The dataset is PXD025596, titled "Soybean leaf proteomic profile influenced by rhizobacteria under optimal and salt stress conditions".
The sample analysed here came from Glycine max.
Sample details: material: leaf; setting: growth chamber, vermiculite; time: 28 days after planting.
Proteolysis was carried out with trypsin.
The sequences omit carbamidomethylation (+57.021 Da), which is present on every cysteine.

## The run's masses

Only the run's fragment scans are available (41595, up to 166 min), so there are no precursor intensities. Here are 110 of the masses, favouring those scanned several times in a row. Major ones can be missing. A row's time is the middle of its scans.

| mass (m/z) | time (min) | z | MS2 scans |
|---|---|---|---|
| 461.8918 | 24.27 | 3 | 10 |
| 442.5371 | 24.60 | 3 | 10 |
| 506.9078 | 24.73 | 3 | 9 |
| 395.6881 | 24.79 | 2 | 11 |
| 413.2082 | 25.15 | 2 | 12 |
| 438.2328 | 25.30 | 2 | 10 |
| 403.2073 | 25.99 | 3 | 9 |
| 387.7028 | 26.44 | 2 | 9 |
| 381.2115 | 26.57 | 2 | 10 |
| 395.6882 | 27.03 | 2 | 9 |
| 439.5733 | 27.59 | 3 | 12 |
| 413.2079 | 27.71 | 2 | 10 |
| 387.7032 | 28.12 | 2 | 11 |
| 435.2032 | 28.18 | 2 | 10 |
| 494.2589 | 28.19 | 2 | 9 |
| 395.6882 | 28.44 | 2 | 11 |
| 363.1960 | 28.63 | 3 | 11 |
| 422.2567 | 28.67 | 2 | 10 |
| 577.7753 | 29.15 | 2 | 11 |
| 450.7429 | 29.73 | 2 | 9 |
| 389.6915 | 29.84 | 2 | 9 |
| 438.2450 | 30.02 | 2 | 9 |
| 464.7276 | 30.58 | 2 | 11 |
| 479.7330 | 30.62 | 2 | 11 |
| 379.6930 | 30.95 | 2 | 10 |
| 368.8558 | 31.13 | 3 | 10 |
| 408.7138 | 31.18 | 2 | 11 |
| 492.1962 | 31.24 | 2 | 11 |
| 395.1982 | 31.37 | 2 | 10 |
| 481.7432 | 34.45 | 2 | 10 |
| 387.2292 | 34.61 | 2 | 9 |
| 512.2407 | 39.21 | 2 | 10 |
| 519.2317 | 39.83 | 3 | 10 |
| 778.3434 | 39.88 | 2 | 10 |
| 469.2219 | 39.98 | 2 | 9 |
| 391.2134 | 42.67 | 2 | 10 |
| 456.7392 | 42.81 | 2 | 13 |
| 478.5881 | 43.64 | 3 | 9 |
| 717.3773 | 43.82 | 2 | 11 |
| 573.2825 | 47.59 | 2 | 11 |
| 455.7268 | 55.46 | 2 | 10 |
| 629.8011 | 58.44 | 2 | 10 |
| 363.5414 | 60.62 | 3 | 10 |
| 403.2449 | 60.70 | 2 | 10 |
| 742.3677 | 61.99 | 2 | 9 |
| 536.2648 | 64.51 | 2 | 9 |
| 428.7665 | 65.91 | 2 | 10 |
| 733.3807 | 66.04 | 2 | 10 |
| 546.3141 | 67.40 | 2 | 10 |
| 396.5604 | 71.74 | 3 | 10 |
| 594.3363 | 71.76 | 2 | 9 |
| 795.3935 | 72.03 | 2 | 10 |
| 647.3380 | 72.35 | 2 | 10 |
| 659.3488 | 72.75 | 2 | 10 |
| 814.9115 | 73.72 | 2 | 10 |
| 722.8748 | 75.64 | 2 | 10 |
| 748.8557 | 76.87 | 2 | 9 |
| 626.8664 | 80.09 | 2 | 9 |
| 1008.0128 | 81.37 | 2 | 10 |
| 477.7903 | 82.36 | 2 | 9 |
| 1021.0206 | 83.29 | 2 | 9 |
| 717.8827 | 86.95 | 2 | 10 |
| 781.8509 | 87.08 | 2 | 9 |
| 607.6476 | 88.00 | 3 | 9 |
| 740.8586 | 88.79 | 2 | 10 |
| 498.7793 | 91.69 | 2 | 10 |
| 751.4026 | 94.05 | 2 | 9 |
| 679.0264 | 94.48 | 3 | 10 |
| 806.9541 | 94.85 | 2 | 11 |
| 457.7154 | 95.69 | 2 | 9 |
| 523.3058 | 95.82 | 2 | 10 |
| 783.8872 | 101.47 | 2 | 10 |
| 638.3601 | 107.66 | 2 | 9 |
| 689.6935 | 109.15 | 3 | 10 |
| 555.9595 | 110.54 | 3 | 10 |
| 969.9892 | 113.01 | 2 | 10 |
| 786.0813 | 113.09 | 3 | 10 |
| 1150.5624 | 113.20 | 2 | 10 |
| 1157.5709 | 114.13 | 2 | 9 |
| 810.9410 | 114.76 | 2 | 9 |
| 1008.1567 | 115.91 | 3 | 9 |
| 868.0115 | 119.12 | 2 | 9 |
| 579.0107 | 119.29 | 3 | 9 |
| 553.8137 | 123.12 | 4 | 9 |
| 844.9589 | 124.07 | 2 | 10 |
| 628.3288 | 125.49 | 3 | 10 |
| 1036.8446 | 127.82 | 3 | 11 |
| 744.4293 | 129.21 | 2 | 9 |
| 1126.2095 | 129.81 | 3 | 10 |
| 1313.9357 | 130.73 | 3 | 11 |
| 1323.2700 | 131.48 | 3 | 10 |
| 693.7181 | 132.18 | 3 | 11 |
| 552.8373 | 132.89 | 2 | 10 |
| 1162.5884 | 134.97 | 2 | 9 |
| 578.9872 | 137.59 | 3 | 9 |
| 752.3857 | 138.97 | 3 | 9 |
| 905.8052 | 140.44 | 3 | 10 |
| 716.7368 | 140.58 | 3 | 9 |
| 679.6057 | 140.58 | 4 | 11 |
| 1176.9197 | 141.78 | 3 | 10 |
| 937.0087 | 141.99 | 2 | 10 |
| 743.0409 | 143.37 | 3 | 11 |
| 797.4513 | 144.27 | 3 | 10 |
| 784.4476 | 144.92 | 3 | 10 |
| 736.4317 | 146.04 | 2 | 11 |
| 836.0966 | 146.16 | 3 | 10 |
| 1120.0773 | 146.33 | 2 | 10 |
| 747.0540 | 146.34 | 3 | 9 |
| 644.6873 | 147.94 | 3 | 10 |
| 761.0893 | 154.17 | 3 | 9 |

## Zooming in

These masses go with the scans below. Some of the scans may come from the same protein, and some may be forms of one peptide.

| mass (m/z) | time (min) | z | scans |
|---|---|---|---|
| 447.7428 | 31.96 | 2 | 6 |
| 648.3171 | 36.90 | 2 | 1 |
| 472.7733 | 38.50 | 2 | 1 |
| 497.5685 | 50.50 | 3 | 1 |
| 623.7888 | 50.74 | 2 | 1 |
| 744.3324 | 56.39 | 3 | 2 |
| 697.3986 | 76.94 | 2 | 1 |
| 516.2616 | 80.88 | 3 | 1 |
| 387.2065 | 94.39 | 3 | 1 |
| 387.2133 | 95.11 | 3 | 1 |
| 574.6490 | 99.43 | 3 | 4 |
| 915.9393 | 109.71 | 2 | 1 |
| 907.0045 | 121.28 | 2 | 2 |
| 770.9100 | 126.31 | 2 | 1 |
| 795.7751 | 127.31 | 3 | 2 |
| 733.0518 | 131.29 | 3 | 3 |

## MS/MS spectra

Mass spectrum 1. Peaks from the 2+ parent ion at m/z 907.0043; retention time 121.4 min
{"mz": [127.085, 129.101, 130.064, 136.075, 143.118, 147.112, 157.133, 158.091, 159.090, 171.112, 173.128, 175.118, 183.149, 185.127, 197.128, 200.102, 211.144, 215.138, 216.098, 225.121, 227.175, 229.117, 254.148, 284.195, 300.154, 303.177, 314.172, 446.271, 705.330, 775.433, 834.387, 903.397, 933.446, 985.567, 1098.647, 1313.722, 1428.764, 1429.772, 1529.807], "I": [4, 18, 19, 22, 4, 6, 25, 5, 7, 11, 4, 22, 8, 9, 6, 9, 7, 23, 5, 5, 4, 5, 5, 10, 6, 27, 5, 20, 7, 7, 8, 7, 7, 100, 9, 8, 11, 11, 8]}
Peaks accounted for: 175.118 [y1], 446.271 [y4], 775.433 [y7], 985.567 [y9], 1098.647 [y10], 1313.722 [y12], 1428.764 [y13], 1529.807 [y14], 171.112 [b2], 284.195 [b3], 158.091 [y1-NH3], 143.118 [a2], 157.133 [internal-AL-CO], 183.149 [internal-LP-CO], 185.127 [internal-AL], 197.128 [internal-LT-H2O], 211.144 [internal-LP], 215.138 [internal-LT], 216.098 [internal-NT], 227.175 [internal-LL], 1429.772 [y13 13C]
Peptide candidates: {"GLLTDNTLPLLTDSALR": "99%"}
Source protein: SAM domain-containing protein (LOC100813121, I1KB42)

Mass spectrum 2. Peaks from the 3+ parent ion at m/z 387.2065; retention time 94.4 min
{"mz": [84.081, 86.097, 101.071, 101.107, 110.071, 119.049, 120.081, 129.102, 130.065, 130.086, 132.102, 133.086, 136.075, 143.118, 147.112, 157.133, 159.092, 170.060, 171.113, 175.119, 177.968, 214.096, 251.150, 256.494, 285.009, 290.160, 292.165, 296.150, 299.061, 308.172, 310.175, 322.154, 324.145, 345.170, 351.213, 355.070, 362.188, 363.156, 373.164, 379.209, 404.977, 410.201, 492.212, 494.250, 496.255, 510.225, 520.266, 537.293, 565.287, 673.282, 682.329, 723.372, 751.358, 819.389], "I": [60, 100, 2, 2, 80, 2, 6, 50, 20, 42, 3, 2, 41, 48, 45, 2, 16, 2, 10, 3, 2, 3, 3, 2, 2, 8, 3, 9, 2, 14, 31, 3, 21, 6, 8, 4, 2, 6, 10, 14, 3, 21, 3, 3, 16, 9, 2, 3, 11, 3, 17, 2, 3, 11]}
Peaks accounted for: 147.112 [y1], 310.175 [y2], 496.255 [y3], 682.329 [y4], 819.389 [y5], 410.201 [y5²⁺], 171.113 [b2], 129.102 [y1-H2O], 130.086 [y1-NH3], 292.165 [y2-H2O], 143.118 [a2], 251.150 [internal-IH], 296.150 [internal-HW-CO], 308.172 [internal-GIH], 324.145 [internal-HW], 345.170 [internal-WW-CO], 373.164 [internal-WW], 379.209 [internal-AGIH], 494.250 [internal-GIHW], 510.225 [internal-HWW], 673.282 [internal-HWWY], 84.081 [immonium K-NH3], 86.097 [immonium L/I], 101.107 [immonium K], 110.071 [immonium H], 136.075 [immonium Y], 159.092 [immonium W]
Peptide candidates: {"VAGIHWWYK": "99%"}
Source protein: Beta-amylase (LOC100807365, K7LVY9)

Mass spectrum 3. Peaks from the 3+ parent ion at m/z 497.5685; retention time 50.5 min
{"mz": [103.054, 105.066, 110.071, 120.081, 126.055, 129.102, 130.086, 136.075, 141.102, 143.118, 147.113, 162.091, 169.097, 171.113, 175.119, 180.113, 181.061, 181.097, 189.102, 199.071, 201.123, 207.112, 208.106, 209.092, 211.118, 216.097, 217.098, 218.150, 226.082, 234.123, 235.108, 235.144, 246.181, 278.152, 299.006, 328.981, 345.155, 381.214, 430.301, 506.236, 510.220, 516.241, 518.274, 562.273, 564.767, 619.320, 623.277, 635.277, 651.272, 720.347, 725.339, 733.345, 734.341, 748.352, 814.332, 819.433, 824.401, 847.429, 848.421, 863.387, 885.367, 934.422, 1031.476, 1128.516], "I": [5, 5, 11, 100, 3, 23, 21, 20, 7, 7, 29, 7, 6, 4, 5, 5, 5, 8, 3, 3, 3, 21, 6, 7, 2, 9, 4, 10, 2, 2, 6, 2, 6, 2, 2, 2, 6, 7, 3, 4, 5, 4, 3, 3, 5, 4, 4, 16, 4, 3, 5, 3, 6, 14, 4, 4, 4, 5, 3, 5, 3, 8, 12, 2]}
Peaks accounted for: 147.113 [y1], 218.150 [y2], 381.214 [y3], 518.274 [y4], 619.320 [y5], 734.341 [y6], 863.387 [y7], 934.422 [y8], 1031.476 [y9], 516.241 [y9²⁺], 1128.516 [y10], 564.767 [y10²⁺], 235.108 [b2], 129.102 [y1-H2O], 130.086 [y1-NH3], 201.123 [y2-NH3], 217.098 [b2-H2O], 345.155 [b3-H2O], 207.112 [a2], 141.102 [internal-PA-CO], 169.097 [internal-PA], 216.097 [internal-SQ], 510.220 [internal-PPAED], 651.272 [internal-PAEDTH], 110.071 [immonium H], 120.081 [immonium F], 136.075 [immonium Y]
Peptide candidates: {"FSQPPAEDTHYAK": "99%"}
Source protein: SAM domain-containing protein (LOC100813121, I1KB42)

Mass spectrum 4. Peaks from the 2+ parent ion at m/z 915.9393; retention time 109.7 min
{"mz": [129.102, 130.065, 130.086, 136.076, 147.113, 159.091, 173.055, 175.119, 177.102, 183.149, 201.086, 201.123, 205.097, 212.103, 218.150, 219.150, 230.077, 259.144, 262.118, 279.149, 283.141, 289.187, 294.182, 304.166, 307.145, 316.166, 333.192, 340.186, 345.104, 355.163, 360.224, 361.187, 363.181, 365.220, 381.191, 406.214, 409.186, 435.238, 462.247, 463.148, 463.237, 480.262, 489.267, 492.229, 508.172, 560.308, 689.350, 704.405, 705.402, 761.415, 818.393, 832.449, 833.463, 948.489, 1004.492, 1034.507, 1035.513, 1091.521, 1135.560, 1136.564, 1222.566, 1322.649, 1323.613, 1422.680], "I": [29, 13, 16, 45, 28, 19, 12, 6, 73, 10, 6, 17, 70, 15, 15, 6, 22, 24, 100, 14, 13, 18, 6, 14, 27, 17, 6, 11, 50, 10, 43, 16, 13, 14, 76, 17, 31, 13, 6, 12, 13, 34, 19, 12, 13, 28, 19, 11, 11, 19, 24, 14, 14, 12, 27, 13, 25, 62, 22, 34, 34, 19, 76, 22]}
Peaks accounted for: 147.113 [y1], 218.150 [y2], 289.187 [y3], 360.224 [y4], 489.267 [y5], 560.308 [y6], 689.350 [y7], 818.393 [y8], 1004.492 [y10], 1091.521 [y11], 1222.566 [y12], 1323.613 [y13], 1422.680 [y14], 205.097 [b2], 262.118 [b3], 409.186 [b4], 129.102 [y1-H2O], 130.086 [y1-NH3], 201.123 [y2-NH3], 177.102 [a2], 381.191 [a4], 201.086 [internal-EA], 304.166 [internal-GFV]
Peptide candidates: {"GFGFVTMSSVEEAEAAAK": "90%"}
Source protein: RRM domain-containing protein (LOC100812934, C6TEA3)
Likely co-fragmented peptide: DGGDYWTSDAGPLEAFK (2+, m/z 914.90): 173.055 [b2], 230.077 [b3], 294.182 [y2], 345.104 [b4], 365.220 [y3], 761.415 [y7], 1135.560 [y11]

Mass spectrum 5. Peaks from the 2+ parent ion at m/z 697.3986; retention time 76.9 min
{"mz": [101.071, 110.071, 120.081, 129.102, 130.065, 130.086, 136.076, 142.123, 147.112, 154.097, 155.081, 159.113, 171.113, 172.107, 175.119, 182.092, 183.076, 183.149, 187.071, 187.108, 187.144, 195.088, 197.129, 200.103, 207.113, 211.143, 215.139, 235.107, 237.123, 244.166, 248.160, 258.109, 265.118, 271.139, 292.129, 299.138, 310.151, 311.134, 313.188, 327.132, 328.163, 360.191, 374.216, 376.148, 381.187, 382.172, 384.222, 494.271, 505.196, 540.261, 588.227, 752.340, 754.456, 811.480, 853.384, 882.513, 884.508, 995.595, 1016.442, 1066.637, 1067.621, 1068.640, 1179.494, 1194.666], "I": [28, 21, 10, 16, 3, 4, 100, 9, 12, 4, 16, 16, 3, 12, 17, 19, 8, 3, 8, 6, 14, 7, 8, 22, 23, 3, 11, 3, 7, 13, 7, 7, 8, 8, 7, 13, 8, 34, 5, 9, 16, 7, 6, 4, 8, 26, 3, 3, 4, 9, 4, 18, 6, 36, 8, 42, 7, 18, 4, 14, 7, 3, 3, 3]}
Peaks accounted for: 175.119 [y1], 374.216 [y3], 754.456 [y7], 811.480 [y8], 882.513 [y9], 995.595 [y10], 1066.637 [y11], 200.103 [b2], 328.163 [b3], 182.092 [b2-H2O], 183.076 [b2-NH3], 310.151 [b3-H2O], 311.134 [b3-NH3], 381.187 [b4-H2O], 382.172 [b4-NH3], 494.271 [b5-H2O], 101.071 [a1], 172.107 [a2], 155.081 [internal-GP], 183.149 [internal-PL-CO], 211.143 [internal-PL], 271.139 [internal-AQA], 313.188 [internal-QAL], 384.222 [internal-AQAL]
Peptide candidates: {"QAQALAGGPLIQAR": "99%"}
Source protein: SAM domain-containing protein (LOC100813121, I1KB42)

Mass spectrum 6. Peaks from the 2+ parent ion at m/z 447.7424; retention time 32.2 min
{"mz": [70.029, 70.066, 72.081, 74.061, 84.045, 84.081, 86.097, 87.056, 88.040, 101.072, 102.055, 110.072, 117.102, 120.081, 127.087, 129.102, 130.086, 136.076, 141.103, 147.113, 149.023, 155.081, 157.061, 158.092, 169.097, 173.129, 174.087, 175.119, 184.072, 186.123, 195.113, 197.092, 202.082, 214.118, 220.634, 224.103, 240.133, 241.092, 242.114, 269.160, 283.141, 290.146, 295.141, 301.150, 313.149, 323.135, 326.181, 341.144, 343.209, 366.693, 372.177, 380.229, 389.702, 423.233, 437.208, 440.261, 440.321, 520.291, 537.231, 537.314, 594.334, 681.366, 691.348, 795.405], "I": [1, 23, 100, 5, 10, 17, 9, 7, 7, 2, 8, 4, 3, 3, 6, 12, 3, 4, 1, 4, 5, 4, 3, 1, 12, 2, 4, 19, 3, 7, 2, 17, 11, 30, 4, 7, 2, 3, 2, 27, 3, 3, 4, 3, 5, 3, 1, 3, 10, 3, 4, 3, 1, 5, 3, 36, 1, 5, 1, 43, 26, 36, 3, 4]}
Peaks accounted for: 175.119 [y1], 343.209 [y3], 440.261 [y4], 220.634 [y4²⁺], 537.314 [y5], 269.160 [y5²⁺], 594.334 [y6], 681.366 [y7], 795.405 [y8], 214.118 [b2], 301.150 [b3], 158.092 [y1-NH3], 326.181 [y3-NH3], 423.233 [y4-NH3], 520.291 [y5-NH3], 197.092 [b2-NH3], 283.141 [b3-H2O], 341.144 [b4-NH3], 186.123 [a2], 127.087 [internal-GP-CO], 141.103 [internal-PA-CO], 155.081 [internal-GP], 169.097 [internal-PA], 174.087 [internal-NS-CO], 184.072 [internal-NS-H2O], 195.113 [internal-PP], 202.082 [internal-NS], 224.103 [internal-SGP-H2O], 242.114 [internal-SGP], 70.066 [immonium P], 72.081 [immonium V], 87.056 [immonium N]
Peptide candidates: {"VNSGPPPAR": "99%"}
Source protein: RRM domain-containing protein (LOC100812934, C6TEA3)

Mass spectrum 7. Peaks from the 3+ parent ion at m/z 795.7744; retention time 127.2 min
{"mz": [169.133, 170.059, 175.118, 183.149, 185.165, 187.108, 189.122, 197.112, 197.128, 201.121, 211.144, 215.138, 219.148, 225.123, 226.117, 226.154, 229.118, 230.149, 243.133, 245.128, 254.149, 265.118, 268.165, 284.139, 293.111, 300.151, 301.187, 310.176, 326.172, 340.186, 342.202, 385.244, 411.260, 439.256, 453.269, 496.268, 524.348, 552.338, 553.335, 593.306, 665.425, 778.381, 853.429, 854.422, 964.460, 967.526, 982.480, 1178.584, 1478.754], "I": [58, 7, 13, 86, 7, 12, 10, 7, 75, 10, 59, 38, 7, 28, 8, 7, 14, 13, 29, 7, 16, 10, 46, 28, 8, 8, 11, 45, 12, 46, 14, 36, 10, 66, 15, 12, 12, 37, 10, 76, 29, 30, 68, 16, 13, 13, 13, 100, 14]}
Peaks accounted for: 310.176 [y2], 593.306 [y4], 853.429 [y6], 982.480 [y7], 1178.584 [y9], 1478.754 [y12], 211.144 [b2], 453.269 [b4], 552.338 [b5], 665.425 [b6], 964.460 [y7-H2O], 183.149 [a2], 169.133 [internal-PV-CO], 197.128 [internal-PV], 201.121 [internal-EV-CO], 215.138 [internal-LE-CO], 225.123 [internal-LE-H2O], 226.154 [internal-KP], 229.118 [internal-EV], 230.149 [internal-TK], 243.133 [internal-LE], 284.139 [internal-PW], 301.187 [internal-ATK], 326.172 [internal-PVE], 340.186 [internal-PLE], 342.202 [internal-LEV], 439.256 [internal-PLEV]
Peptide candidates: {"IPLEVLLEATKPVEPYPWYK": "99%"}
Source protein: Beta-amylase (LOC100807365, K7LVY9)

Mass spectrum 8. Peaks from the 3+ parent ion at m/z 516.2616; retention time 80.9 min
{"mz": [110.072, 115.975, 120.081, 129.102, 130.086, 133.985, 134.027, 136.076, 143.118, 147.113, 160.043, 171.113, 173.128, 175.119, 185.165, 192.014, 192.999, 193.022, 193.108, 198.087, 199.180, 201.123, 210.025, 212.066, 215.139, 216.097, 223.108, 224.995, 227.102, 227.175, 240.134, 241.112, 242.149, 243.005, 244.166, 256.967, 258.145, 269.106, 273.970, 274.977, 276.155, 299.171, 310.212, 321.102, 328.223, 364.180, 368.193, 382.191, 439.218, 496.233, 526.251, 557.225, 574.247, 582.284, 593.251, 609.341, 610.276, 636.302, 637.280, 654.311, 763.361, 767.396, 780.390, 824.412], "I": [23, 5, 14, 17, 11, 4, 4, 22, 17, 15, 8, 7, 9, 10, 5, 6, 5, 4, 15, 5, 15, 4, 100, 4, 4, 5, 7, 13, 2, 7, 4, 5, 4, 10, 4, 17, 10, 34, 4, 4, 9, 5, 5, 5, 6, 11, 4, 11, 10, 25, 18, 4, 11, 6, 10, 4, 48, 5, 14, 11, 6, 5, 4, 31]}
Peaks accounted for: 147.113 [y1], 276.155 [y2], 439.218 [y3], 526.251 [y4], 654.311 [y5], 767.396 [y6], 824.412 [y7], 269.106 [b2], 382.191 [b3], 496.233 [b4], 610.276 [b5], 129.102 [y1-H2O], 130.086 [y1-NH3], 258.145 [y2-H2O], 637.280 [y5-NH3], 364.180 [b3-H2O], 593.251 [b5-NH3], 763.361 [b7-NH3], 241.112 [a2], 582.284 [a5], 143.118 [internal-LG-CO], 171.113 [internal-LG], 198.087 [internal-QS-H2O], 216.097 [internal-QS], 242.149 [internal-LQ], 299.171 [internal-GLQ], 110.072 [immonium H], 136.076 [immonium Y]
Peptide candidates: {"HMLNNLGLQSYEK": "99%"}
Source protein: SAM domain-containing protein (LOC100813121, I1KB42)

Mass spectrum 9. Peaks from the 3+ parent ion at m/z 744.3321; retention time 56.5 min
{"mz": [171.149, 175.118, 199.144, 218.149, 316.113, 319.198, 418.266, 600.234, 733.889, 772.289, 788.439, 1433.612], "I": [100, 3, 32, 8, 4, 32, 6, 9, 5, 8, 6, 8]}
Peaks accounted for: 218.149 [y2], 319.198 [y3], 418.266 [y4], 1433.612 [y14], 199.144 [b2], 171.149 [a2], 316.113 [internal-AED]
Peptide candidates: {"VVAEDFHGDQDDDGGQQVTAK": "90%"}
Source protein: K Homology domain-containing protein (LOC100804157, I1N665)

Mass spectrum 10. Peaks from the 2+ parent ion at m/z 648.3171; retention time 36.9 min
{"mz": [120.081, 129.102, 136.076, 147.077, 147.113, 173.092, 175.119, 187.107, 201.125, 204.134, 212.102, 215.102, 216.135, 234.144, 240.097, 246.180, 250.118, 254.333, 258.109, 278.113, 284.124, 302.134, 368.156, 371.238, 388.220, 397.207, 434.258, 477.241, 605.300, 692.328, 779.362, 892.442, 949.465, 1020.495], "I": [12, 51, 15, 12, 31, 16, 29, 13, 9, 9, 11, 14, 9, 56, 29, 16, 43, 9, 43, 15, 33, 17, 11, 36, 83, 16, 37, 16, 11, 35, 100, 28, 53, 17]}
Peaks accounted for: 175.119 [y1], 477.241 [y5], 605.300 [y6], 692.328 [y7], 779.362 [y8], 892.442 [y9], 949.465 [y10], 1020.495 [y11], 258.109 [b3-H2O], 147.077 [a2]
Peptide candidates: {"SSTAGLSSQSGASR": "90%"}
Source protein: K Homology domain-containing protein (LOC100804157, I1N665)

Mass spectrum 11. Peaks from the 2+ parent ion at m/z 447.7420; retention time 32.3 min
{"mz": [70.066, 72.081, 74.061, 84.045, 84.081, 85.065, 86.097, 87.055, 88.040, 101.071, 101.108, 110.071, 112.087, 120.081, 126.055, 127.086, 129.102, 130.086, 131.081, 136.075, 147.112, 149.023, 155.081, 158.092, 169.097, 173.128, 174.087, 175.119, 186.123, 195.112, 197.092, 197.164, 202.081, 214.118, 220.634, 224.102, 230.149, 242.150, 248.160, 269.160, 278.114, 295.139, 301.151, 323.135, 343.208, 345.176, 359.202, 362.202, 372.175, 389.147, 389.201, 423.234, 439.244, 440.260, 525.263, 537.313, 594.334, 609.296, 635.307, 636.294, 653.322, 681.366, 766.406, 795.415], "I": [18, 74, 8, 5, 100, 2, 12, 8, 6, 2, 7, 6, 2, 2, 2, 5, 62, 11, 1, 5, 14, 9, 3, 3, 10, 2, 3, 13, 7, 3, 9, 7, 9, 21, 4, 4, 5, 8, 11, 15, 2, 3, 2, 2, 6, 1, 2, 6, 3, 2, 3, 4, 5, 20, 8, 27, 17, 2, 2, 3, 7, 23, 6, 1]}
The same precursor as scan 6 and at about the same time. Recurring here: that scan's y3, y4, y4²⁺, y5, y5²⁺, y6, y7 and y8.
Peaks accounted for: 175.119 [y1], 343.208 [y3], 440.260 [y4], 220.634 [y4²⁺], 537.313 [y5], 269.160 [y5²⁺], 594.334 [y6], 681.366 [y7], 795.415 [y8], 214.118 [b2], 301.151 [b3], 158.092 [y1-NH3], 423.234 [y4-NH3], 389.201 [y8-H2O²⁺], 197.092 [b2-NH3], 186.123 [a2], 127.086 [internal-GP-CO], 155.081 [internal-GP], 169.097 [internal-PA], 174.087 [internal-NS-CO], 195.112 [internal-PP], 202.081 [internal-NS], 70.066 [immonium P], 72.081 [immonium V], 87.055 [immonium N], 112.087 [immonium R-NH3]
Peptide candidates: {"VNSGPPPAR": "99%"}
Source protein: RRM domain-containing protein (LOC100812934, C6TEA3)
Likely co-fragmented peptide: KLQYNTK (2+, m/z 447.76): 147.112 [y1], 248.160 [y2], 362.202 [y3], 525.263 [y4], 653.322 [y5], 766.406 [y6]

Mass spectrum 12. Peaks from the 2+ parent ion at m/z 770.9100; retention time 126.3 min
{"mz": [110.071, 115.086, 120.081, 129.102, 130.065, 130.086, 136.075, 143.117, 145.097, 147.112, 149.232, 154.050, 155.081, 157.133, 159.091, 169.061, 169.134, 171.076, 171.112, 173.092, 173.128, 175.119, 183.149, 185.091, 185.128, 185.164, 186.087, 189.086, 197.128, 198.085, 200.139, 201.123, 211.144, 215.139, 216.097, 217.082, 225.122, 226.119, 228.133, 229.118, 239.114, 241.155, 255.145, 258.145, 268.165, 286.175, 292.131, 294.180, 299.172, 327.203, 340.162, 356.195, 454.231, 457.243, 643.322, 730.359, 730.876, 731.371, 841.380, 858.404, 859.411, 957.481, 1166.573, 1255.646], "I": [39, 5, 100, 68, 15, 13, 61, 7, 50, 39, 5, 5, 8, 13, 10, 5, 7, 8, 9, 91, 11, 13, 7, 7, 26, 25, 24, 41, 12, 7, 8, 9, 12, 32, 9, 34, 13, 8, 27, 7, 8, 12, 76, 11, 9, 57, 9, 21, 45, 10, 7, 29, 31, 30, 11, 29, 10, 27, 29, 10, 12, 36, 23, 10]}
Peaks accounted for: 255.145 [y2], 356.195 [y3], 457.243 [y4], 643.322 [y5], 730.359 [y6], 858.404 [y7], 957.481 [y8], 1255.646 [y11], 173.092 [b2], 286.175 [b3], 841.380 [y7-NH3], 1166.573 [y10-H2O], 155.081 [b2-H2O], 268.165 [b3-H2O], 454.231 [b5-NH3], 145.097 [a2], 157.133 [internal-AL-CO], 185.128 [internal-AL], 186.087 [internal-AN], 200.139 [internal-NL-CO], 216.097 [internal-QS], 228.133 [internal-NL], 239.114 [internal-TH], 299.172 [internal-LAN], 327.203 [internal-NLV], 340.162 [internal-TTH], 110.071 [immonium H], 159.091 [immonium W]
Peptide candidates: {"TALANLVQSWTTHV": "99%"}
Source protein: Glycosyltransferase (IF7GT6, A0A0R0JNE0)

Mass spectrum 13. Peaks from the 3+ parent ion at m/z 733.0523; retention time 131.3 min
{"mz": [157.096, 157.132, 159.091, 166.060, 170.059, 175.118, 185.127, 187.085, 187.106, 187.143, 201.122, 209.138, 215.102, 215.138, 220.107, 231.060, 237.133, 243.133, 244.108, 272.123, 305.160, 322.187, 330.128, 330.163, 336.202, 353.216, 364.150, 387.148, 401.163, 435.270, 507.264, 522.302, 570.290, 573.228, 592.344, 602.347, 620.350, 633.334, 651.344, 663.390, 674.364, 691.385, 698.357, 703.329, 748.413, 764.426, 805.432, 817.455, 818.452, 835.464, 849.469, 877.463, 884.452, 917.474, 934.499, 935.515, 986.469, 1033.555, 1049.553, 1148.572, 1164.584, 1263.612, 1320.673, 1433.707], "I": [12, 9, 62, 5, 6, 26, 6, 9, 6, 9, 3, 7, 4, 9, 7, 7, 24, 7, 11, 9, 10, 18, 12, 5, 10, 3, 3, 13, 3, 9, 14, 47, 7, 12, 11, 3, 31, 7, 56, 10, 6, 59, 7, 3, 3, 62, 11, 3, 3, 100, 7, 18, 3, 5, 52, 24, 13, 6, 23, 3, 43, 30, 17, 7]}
Peaks accounted for: 175.118 [y1], 322.187 [y2], 435.270 [y3], 522.302 [y4], 651.344 [y5], 764.426 [y6], 835.464 [y7], 1049.553 [y9], 1164.584 [y10], 1320.673 [y12], 237.133 [b2], 336.202 [b3], 507.264 [b5], 620.350 [b6], 691.385 [b7], 877.463 [b8], 1033.555 [b10], 1148.572 [b11], 1263.612 [b12], 1433.707 [b14], 305.160 [y2-NH3], 633.334 [y5-H2O], 817.455 [y7-H2O], 674.364 [b7-NH3], 209.138 [a2], 663.390 [a7], 849.469 [a8], 157.096 [internal-VG], 157.132 [internal-LA-CO], 185.127 [internal-LA], 187.106 [internal-VD-CO], 201.122 [internal-SL], 215.102 [internal-VD], 215.138 [internal-LE-CO], 231.060 [internal-DD], 243.133 [internal-LE], 244.108 [internal-WG], 272.123 [internal-GVD], 330.128 [internal-VDD], 330.163 [internal-LES], 387.148 [internal-GVDD], 401.163 [internal-DDVA], 159.091 [immonium W]
Peptide candidates: {"VHVGNLAWGVDDVALESLFR": "99%"}
Source protein: RRM domain-containing protein (LOC100812934, C6TEA3)

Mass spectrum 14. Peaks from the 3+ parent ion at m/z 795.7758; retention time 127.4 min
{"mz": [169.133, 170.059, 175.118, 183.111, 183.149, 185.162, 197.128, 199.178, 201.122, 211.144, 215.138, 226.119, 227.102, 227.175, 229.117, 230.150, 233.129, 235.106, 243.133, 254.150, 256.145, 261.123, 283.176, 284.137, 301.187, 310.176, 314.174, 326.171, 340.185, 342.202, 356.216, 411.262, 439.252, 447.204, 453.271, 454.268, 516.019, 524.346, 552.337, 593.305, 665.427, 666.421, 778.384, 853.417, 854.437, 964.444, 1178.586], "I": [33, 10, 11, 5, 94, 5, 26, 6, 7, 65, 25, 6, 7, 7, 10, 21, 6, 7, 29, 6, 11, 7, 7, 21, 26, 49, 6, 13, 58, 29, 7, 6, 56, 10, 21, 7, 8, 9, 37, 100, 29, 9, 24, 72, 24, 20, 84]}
The same precursor as scan 7 and at about the same time. Recurring here: scan 7's b2, b4, b5, b6, y2, y4, y6 and y9.
Peaks accounted for: 310.176 [y2], 593.305 [y4], 853.417 [y6], 1178.586 [y9], 211.144 [b2], 453.271 [b4], 552.337 [b5], 665.427 [b6], 964.444 [y7-H2O], 183.149 [a2], 524.346 [a5], 169.133 [internal-PV-CO], 197.128 [internal-PV], 199.178 [internal-LL-CO], 201.122 [internal-EV-CO], 215.138 [internal-LE-CO], 227.102 [internal-EP], 227.175 [internal-LL], 229.117 [internal-EV], 230.150 [internal-TK], 233.129 [internal-PY-CO], 243.133 [internal-LE], 256.145 [internal-PW-CO], 261.123 [internal-PY], 283.176 [internal-ATK-H2O], 284.137 [internal-PW], 301.187 [internal-ATK], 326.171 [internal-PVE], 340.185 [internal-PLE], 342.202 [internal-LEV], 356.216 [internal-LLE], 439.252 [internal-PLEV], 447.204 [internal-YPW], 454.268 [internal-KPVE]
Peptide candidates: {"IPLEVLLEATKPVEPYPWYK": "90%"}
Source protein: Beta-amylase (LOC100807365, K7LVY9)

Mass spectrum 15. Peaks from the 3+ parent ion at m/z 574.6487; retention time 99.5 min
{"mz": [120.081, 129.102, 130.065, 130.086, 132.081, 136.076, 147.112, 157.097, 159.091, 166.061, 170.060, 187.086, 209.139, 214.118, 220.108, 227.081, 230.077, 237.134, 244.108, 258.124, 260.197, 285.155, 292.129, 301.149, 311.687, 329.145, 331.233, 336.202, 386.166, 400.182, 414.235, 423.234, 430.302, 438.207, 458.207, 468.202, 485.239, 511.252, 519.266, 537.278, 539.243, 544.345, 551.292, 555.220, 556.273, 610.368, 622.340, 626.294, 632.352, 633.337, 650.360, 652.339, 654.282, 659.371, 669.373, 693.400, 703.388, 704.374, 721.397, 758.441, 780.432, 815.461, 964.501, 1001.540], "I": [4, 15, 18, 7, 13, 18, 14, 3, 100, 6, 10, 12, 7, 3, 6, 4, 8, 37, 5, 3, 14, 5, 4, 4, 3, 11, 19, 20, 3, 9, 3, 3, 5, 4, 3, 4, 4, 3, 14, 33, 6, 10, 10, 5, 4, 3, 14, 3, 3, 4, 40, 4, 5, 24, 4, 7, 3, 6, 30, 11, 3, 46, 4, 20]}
Peaks accounted for: 147.112 [y1], 260.197 [y2], 331.233 [y3], 430.302 [y4], 544.345 [y5], 659.371 [y6], 758.441 [y7], 815.461 [y8], 1001.540 [y9], 237.134 [b2], 336.202 [b3], 423.234 [b4], 537.278 [b5], 650.360 [b6], 721.397 [b7], 964.501 [b9], 129.102 [y1-H2O], 130.086 [y1-NH3], 519.266 [b5-H2O], 632.352 [b6-H2O], 633.337 [b6-NH3], 703.388 [b7-H2O], 704.374 [b7-NH3], 209.139 [a2], 693.400 [a7], 157.097 [internal-GV], 214.118 [internal-NV], 230.077 [internal-DN], 244.108 [internal-WG], 258.124 [internal-AW], 285.155 [internal-NVA], 301.149 [internal-VSN], 329.145 [internal-VDN], 386.166 [internal-GVDN], 400.182 [internal-DNVA], 414.235 [internal-VSNL], 438.207 [internal-HVSN], 159.091 [immonium W]
Peptide candidates: {"VHVSNLAWGVDNVALK": "99%"}
Source protein: a variant or close relative of RRM domain-containing protein (LOC100812934, C6TEA3)

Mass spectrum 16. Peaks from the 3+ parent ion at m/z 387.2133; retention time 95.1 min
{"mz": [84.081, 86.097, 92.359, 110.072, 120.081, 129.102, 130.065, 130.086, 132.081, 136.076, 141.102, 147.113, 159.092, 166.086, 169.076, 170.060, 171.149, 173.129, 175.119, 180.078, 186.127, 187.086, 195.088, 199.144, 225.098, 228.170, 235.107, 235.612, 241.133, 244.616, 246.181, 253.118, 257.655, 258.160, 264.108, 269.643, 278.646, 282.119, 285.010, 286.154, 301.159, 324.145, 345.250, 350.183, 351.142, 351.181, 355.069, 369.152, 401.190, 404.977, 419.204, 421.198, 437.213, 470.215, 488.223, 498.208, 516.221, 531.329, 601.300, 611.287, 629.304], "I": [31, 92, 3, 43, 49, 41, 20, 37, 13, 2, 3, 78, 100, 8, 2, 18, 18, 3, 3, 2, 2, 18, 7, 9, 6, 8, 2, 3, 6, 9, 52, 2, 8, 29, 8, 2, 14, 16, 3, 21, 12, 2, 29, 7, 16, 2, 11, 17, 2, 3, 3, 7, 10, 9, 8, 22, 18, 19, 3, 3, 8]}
Peaks accounted for: 147.113 [y1], 246.181 [y2], 345.250 [y3], 173.129 [y3²⁺], 531.329 [y4], 282.119 [b3], 369.152 [b4], 516.221 [b5], 629.304 [b6], 129.102 [y1-H2O], 130.086 [y1-NH3], 228.170 [y2-H2O], 257.655 [y4-NH3²⁺], 264.108 [b3-H2O], 351.142 [b4-H2O], 498.208 [b5-H2O], 611.287 [b6-H2O], 488.223 [a5], 171.149 [internal-VV-CO], 195.088 [internal-GH], 199.144 [internal-VV], 225.098 [internal-HS], 235.107 [internal-SF], 258.160 [internal-WV-CO], 286.154 [internal-WV], 84.081 [immonium K-NH3], 86.097 [immonium L/I], 110.072 [immonium H], 120.081 [immonium F], 159.092 [immonium W]
Peptide candidates: {"SGHSFLWVVK": "99%"}
Source protein: Glycosyltransferase (IF7GT6, A0A0R0JNE0)

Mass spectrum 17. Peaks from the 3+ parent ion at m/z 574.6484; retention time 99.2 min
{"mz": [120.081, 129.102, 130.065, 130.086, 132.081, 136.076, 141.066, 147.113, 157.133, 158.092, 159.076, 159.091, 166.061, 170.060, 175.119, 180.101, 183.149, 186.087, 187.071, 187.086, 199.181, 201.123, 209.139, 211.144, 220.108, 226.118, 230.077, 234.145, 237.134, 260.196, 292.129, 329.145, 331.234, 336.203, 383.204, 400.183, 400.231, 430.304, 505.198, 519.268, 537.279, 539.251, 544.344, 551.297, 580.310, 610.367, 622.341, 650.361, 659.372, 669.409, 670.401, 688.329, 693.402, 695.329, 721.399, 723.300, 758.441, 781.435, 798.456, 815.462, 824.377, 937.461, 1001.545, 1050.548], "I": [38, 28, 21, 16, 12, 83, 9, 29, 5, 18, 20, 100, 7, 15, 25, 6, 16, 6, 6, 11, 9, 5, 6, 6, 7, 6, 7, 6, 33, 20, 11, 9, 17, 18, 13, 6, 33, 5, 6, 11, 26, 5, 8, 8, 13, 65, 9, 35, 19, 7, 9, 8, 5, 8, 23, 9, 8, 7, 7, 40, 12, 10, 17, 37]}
Same precursor as scan 15 and at about the same time. The peaks in common include that scan's y2, y3, y4, y5, y6, y7, y8 and y9.
Peaks accounted for: 147.113 [y1], 260.196 [y2], 331.234 [y3], 430.304 [y4], 544.344 [y5], 659.372 [y6], 758.441 [y7], 815.462 [y8], 1001.545 [y9], 237.134 [b2], 336.203 [b3], 537.279 [b5], 650.361 [b6], 721.399 [b7], 129.102 [y1-H2O], 130.086 [y1-NH3], 519.268 [b5-H2O], 209.139 [a2], 693.402 [a7], 329.145 [internal-VDN], 400.183 [internal-DNVA], 159.091 [immonium W]
Peptide candidates: {"VHVSNLAWGVDNVALK": "99%"}
Source protein: a variant or close relative of RRM domain-containing protein (LOC100812934, C6TEA3)

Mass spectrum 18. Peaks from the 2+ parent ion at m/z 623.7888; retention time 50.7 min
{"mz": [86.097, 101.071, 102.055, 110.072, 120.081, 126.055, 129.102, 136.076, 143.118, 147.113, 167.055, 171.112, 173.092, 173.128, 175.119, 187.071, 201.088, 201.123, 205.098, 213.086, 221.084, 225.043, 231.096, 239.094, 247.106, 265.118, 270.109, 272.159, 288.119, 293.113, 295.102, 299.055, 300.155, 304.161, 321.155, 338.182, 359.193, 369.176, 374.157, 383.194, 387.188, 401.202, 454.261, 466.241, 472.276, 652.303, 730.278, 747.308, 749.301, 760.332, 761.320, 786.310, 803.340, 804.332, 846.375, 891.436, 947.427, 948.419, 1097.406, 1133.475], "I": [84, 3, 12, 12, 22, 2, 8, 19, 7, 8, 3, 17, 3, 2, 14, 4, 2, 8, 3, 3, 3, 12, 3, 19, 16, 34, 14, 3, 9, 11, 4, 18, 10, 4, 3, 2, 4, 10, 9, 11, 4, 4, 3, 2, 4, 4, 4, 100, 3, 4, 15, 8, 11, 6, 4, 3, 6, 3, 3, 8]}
Peaks accounted for: 175.119 [y1], 304.161 [y2], 747.308 [y6], 374.157 [y6²⁺], 846.375 [y7], 947.427 [y8], 171.112 [b2], 300.155 [b3], 401.202 [b4], 730.278 [y6-NH3], 383.194 [b4-H2O], 143.118 [a2], 272.159 [a3], 173.128 [internal-TV-CO], 187.071 [internal-GE], 201.123 [internal-TV], 213.086 [internal-ET-H2O], 231.096 [internal-ET], 270.109 [internal-GET-H2O], 288.119 [internal-GET], 387.188 [internal-GETV], 86.097 [immonium L/I], 102.055 [immonium E]
Peptide candidates: {"IGETVPGCEER": "99%"}
Source protein: K Homology domain-containing protein (LOC100804157, I1N665)

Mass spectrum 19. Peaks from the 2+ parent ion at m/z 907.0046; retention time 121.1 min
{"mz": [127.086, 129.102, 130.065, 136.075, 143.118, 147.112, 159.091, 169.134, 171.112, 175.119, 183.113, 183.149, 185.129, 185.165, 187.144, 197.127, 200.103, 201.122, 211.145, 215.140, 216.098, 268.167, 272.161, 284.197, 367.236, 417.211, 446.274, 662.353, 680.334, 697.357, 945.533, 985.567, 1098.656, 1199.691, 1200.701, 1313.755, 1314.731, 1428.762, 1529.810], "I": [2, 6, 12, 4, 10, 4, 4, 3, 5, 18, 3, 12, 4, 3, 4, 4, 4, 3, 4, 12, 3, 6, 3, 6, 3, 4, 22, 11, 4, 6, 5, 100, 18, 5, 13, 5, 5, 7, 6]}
Same precursor as scan 1 and at about the same time. Shared peaks include scan 1's b2, b3, y1, y4, y9, y10, y13 and y14.
Peaks accounted for: 175.119 [y1], 446.274 [y4], 662.353 [y6], 985.567 [y9], 1098.656 [y10], 1199.691 [y11], 1313.755 [y12], 1428.762 [y13], 1529.810 [y14], 171.112 [b2], 284.197 [b3], 367.236 [b4-H2O], 697.357 [b7-H2O], 143.118 [a2], 183.149 [internal-LP-CO], 185.129 [internal-AL], 187.144 [internal-LT-CO], 197.127 [internal-LT-H2O], 211.145 [internal-LP], 215.140 [internal-LT], 216.098 [internal-NT], 272.161 [internal-SAL]
Peptide candidates: {"GLLTDNTLPLLTDSALR": "99%"}
Source protein: SAM domain-containing protein (LOC100813121, I1KB42)

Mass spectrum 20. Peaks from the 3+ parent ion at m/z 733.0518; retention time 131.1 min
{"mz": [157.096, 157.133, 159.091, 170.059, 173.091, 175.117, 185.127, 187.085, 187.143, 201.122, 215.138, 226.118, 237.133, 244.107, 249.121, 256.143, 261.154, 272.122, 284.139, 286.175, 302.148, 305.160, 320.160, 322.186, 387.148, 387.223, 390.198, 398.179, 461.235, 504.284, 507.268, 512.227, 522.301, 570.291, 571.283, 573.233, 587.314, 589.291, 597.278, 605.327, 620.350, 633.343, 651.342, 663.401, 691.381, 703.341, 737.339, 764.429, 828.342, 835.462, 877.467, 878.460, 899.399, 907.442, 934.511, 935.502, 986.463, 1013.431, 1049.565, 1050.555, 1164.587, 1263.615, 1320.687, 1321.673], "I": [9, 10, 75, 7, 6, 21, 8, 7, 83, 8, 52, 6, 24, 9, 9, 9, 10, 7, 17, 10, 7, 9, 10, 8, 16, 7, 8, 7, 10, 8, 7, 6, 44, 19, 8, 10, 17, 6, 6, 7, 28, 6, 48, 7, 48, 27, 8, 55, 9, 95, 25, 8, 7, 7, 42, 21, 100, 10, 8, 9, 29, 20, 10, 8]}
Same precursor as scan 13 and at about the same time. Recurring here: that scan's y2, y4, y5, y6, y7, y9, y10 and y12.
Peaks accounted for: 175.117 [y1], 322.186 [y2], 522.301 [y4], 651.342 [y5], 764.429 [y6], 835.462 [y7], 1049.565 [y9], 1164.587 [y10], 1320.687 [y12], 237.133 [b2], 507.268 [b5], 620.350 [b6], 691.381 [b7], 877.467 [b8], 1263.615 [b12], 305.160 [y2-NH3], 504.284 [y4-H2O], 633.343 [y5-H2O], 157.096 [internal-VG], 157.133 [internal-LA-CO], 185.127 [internal-LA], 201.122 [internal-SL], 244.107 [internal-WG], 272.122 [internal-GVD], 387.148 [internal-GVDD], 159.091 [immonium W]
Peptide candidates: {"VHVGNLAWGVDDVALESLFR": "99%"}
Source protein: RRM domain-containing protein (LOC100812934, C6TEA3)

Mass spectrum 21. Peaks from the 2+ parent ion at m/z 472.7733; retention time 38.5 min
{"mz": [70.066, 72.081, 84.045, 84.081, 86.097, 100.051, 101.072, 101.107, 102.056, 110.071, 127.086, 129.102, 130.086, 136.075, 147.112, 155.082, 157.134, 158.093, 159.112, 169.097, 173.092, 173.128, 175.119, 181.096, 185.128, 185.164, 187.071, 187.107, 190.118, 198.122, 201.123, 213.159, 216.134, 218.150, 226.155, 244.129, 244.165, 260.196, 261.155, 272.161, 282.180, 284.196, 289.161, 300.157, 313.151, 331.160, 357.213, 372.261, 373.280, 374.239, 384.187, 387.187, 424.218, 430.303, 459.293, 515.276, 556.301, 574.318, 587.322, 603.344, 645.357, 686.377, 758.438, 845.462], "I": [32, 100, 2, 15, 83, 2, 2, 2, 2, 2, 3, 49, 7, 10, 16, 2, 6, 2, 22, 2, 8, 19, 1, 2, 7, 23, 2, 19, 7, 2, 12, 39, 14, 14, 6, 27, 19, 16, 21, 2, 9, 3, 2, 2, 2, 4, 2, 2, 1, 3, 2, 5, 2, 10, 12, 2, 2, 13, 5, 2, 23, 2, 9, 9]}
Peaks accounted for: 147.112 [y1], 244.165 [y2], 372.261 [y3], 459.293 [y4], 574.318 [y5], 645.357 [y6], 758.438 [y7], 845.462 [y8], 187.107 [b2], 129.102 [y1-H2O], 130.086 [y1-NH3], 226.155 [y2-H2O], 556.301 [y5-H2O], 169.097 [b2-H2O], 282.180 [b3-H2O], 159.112 [a2], 157.134 [internal-LA-CO], 173.128 [internal-SL-CO], 185.128 [internal-LA], 187.071 [internal-AD], 198.122 [internal-SK-H2O], 201.123 [internal-SL], 216.134 [internal-SK], 272.161 [internal-SLA], 300.157 [internal-LAD], 313.151 [internal-DSK-H2O], 331.160 [internal-DSK], 387.187 [internal-SLAD], 70.066 [immonium P], 72.081 [immonium V], 84.081 [immonium K-NH3], 86.097 [immonium L/I], 101.107 [immonium K]
Peptide candidates: {"VSLADSKPK": "99%"}
Source protein: RRM domain-containing protein (LOC100812934, C6TEA3)

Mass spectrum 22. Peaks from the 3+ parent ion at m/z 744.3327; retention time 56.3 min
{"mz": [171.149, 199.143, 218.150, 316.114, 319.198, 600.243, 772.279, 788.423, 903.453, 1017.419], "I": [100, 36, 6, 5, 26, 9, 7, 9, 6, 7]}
The same precursor as scan 9 and at about the same time. Recurring here: scan 9's b2, y2 and y3.
Peaks accounted for: 218.150 [y2], 319.198 [y3], 788.423 [y8], 903.453 [y9], 199.143 [b2], 171.149 [a2], 316.114 [internal-AED]
Peptide candidates: {"VVAEDFHGDQDDDGGQQVTAK": "90%"}
Source protein: K Homology domain-containing protein (LOC100804157, I1N665)

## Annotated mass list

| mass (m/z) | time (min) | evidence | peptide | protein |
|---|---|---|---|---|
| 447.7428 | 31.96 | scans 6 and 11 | VNSGPPPAR | RRM domain-containing protein (C6TEA3) |
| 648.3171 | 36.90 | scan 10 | SSTAGLSSQSGASR | K Homology domain-containing protein (I1N665) |
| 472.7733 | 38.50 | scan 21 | VSLADSKPK | RRM domain-containing protein (C6TEA3) |
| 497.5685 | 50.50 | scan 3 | FSQPPAEDTHYAK | SAM domain-containing protein (I1KB42) |
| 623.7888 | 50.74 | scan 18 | IGETVPGCEER | K Homology domain-containing protein (I1N665) |
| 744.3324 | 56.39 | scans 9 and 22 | VVAEDFHGDQDDDGGQQVTAK | K Homology domain-containing protein (I1N665) |
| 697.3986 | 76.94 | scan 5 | QAQALAGGPLIQAR | SAM domain-containing protein (I1KB42) |
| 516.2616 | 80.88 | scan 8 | HMLNNLGLQSYEK | SAM domain-containing protein (I1KB42) |
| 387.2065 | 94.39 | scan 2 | VAGIHWWYK | Beta-amylase (K7LVY9) |
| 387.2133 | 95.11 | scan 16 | SGHSFLWVVK | IF7GT6 |
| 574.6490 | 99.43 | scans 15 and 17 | VHVSNLAWGVDNVALK | a variant or close relative of RRM domain-containing protein (C6TEA3) |
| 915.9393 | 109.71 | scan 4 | GFGFVTMSSVEEAEAAAK | RRM domain-containing protein (C6TEA3) |
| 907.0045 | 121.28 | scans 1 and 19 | GLLTDNTLPLLTDSALR | SAM domain-containing protein (I1KB42) |
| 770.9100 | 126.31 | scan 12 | TALANLVQSWTTHV | IF7GT6 |
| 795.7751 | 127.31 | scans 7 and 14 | IPLEVLLEATKPVEPYPWYK | Beta-amylase (K7LVY9) |
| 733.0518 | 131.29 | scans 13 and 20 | VHVGNLAWGVDDVALESLFR | RRM domain-containing protein (C6TEA3) |

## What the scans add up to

- Scans 1, 3, 5, 8 and 19: 4 peptides of SAM domain-containing protein (LOC100813121, I1KB42). These scans cover residues 94-107, 182-194, 197-209 and 214-230 of its 260 residues.
- Scans 2, 7 and 14: 2 peptides of Beta-amylase (LOC100807365, K7LVY9). These scans cover residues 382-390 and 554-573 of its 601 residues.
- Scans 4, 6, 11, 13, 15, 17, 20 and 21: 5 peptides of RRM domain-containing protein (LOC100812934, C6TEA3) or of its close relatives.
- Scans 9, 10, 18 and 22: 3 peptides of K Homology domain-containing protein (LOC100804157, I1N665). These scans cover residues 77-87, 122-142 and 529-542 of its 548 residues.
- Scans 12 and 16: 2 peptides of Glycosyltransferase (IF7GT6, A0A0R0JNE0). These scans cover residues 302-311 and 468-481 of its 481 residues.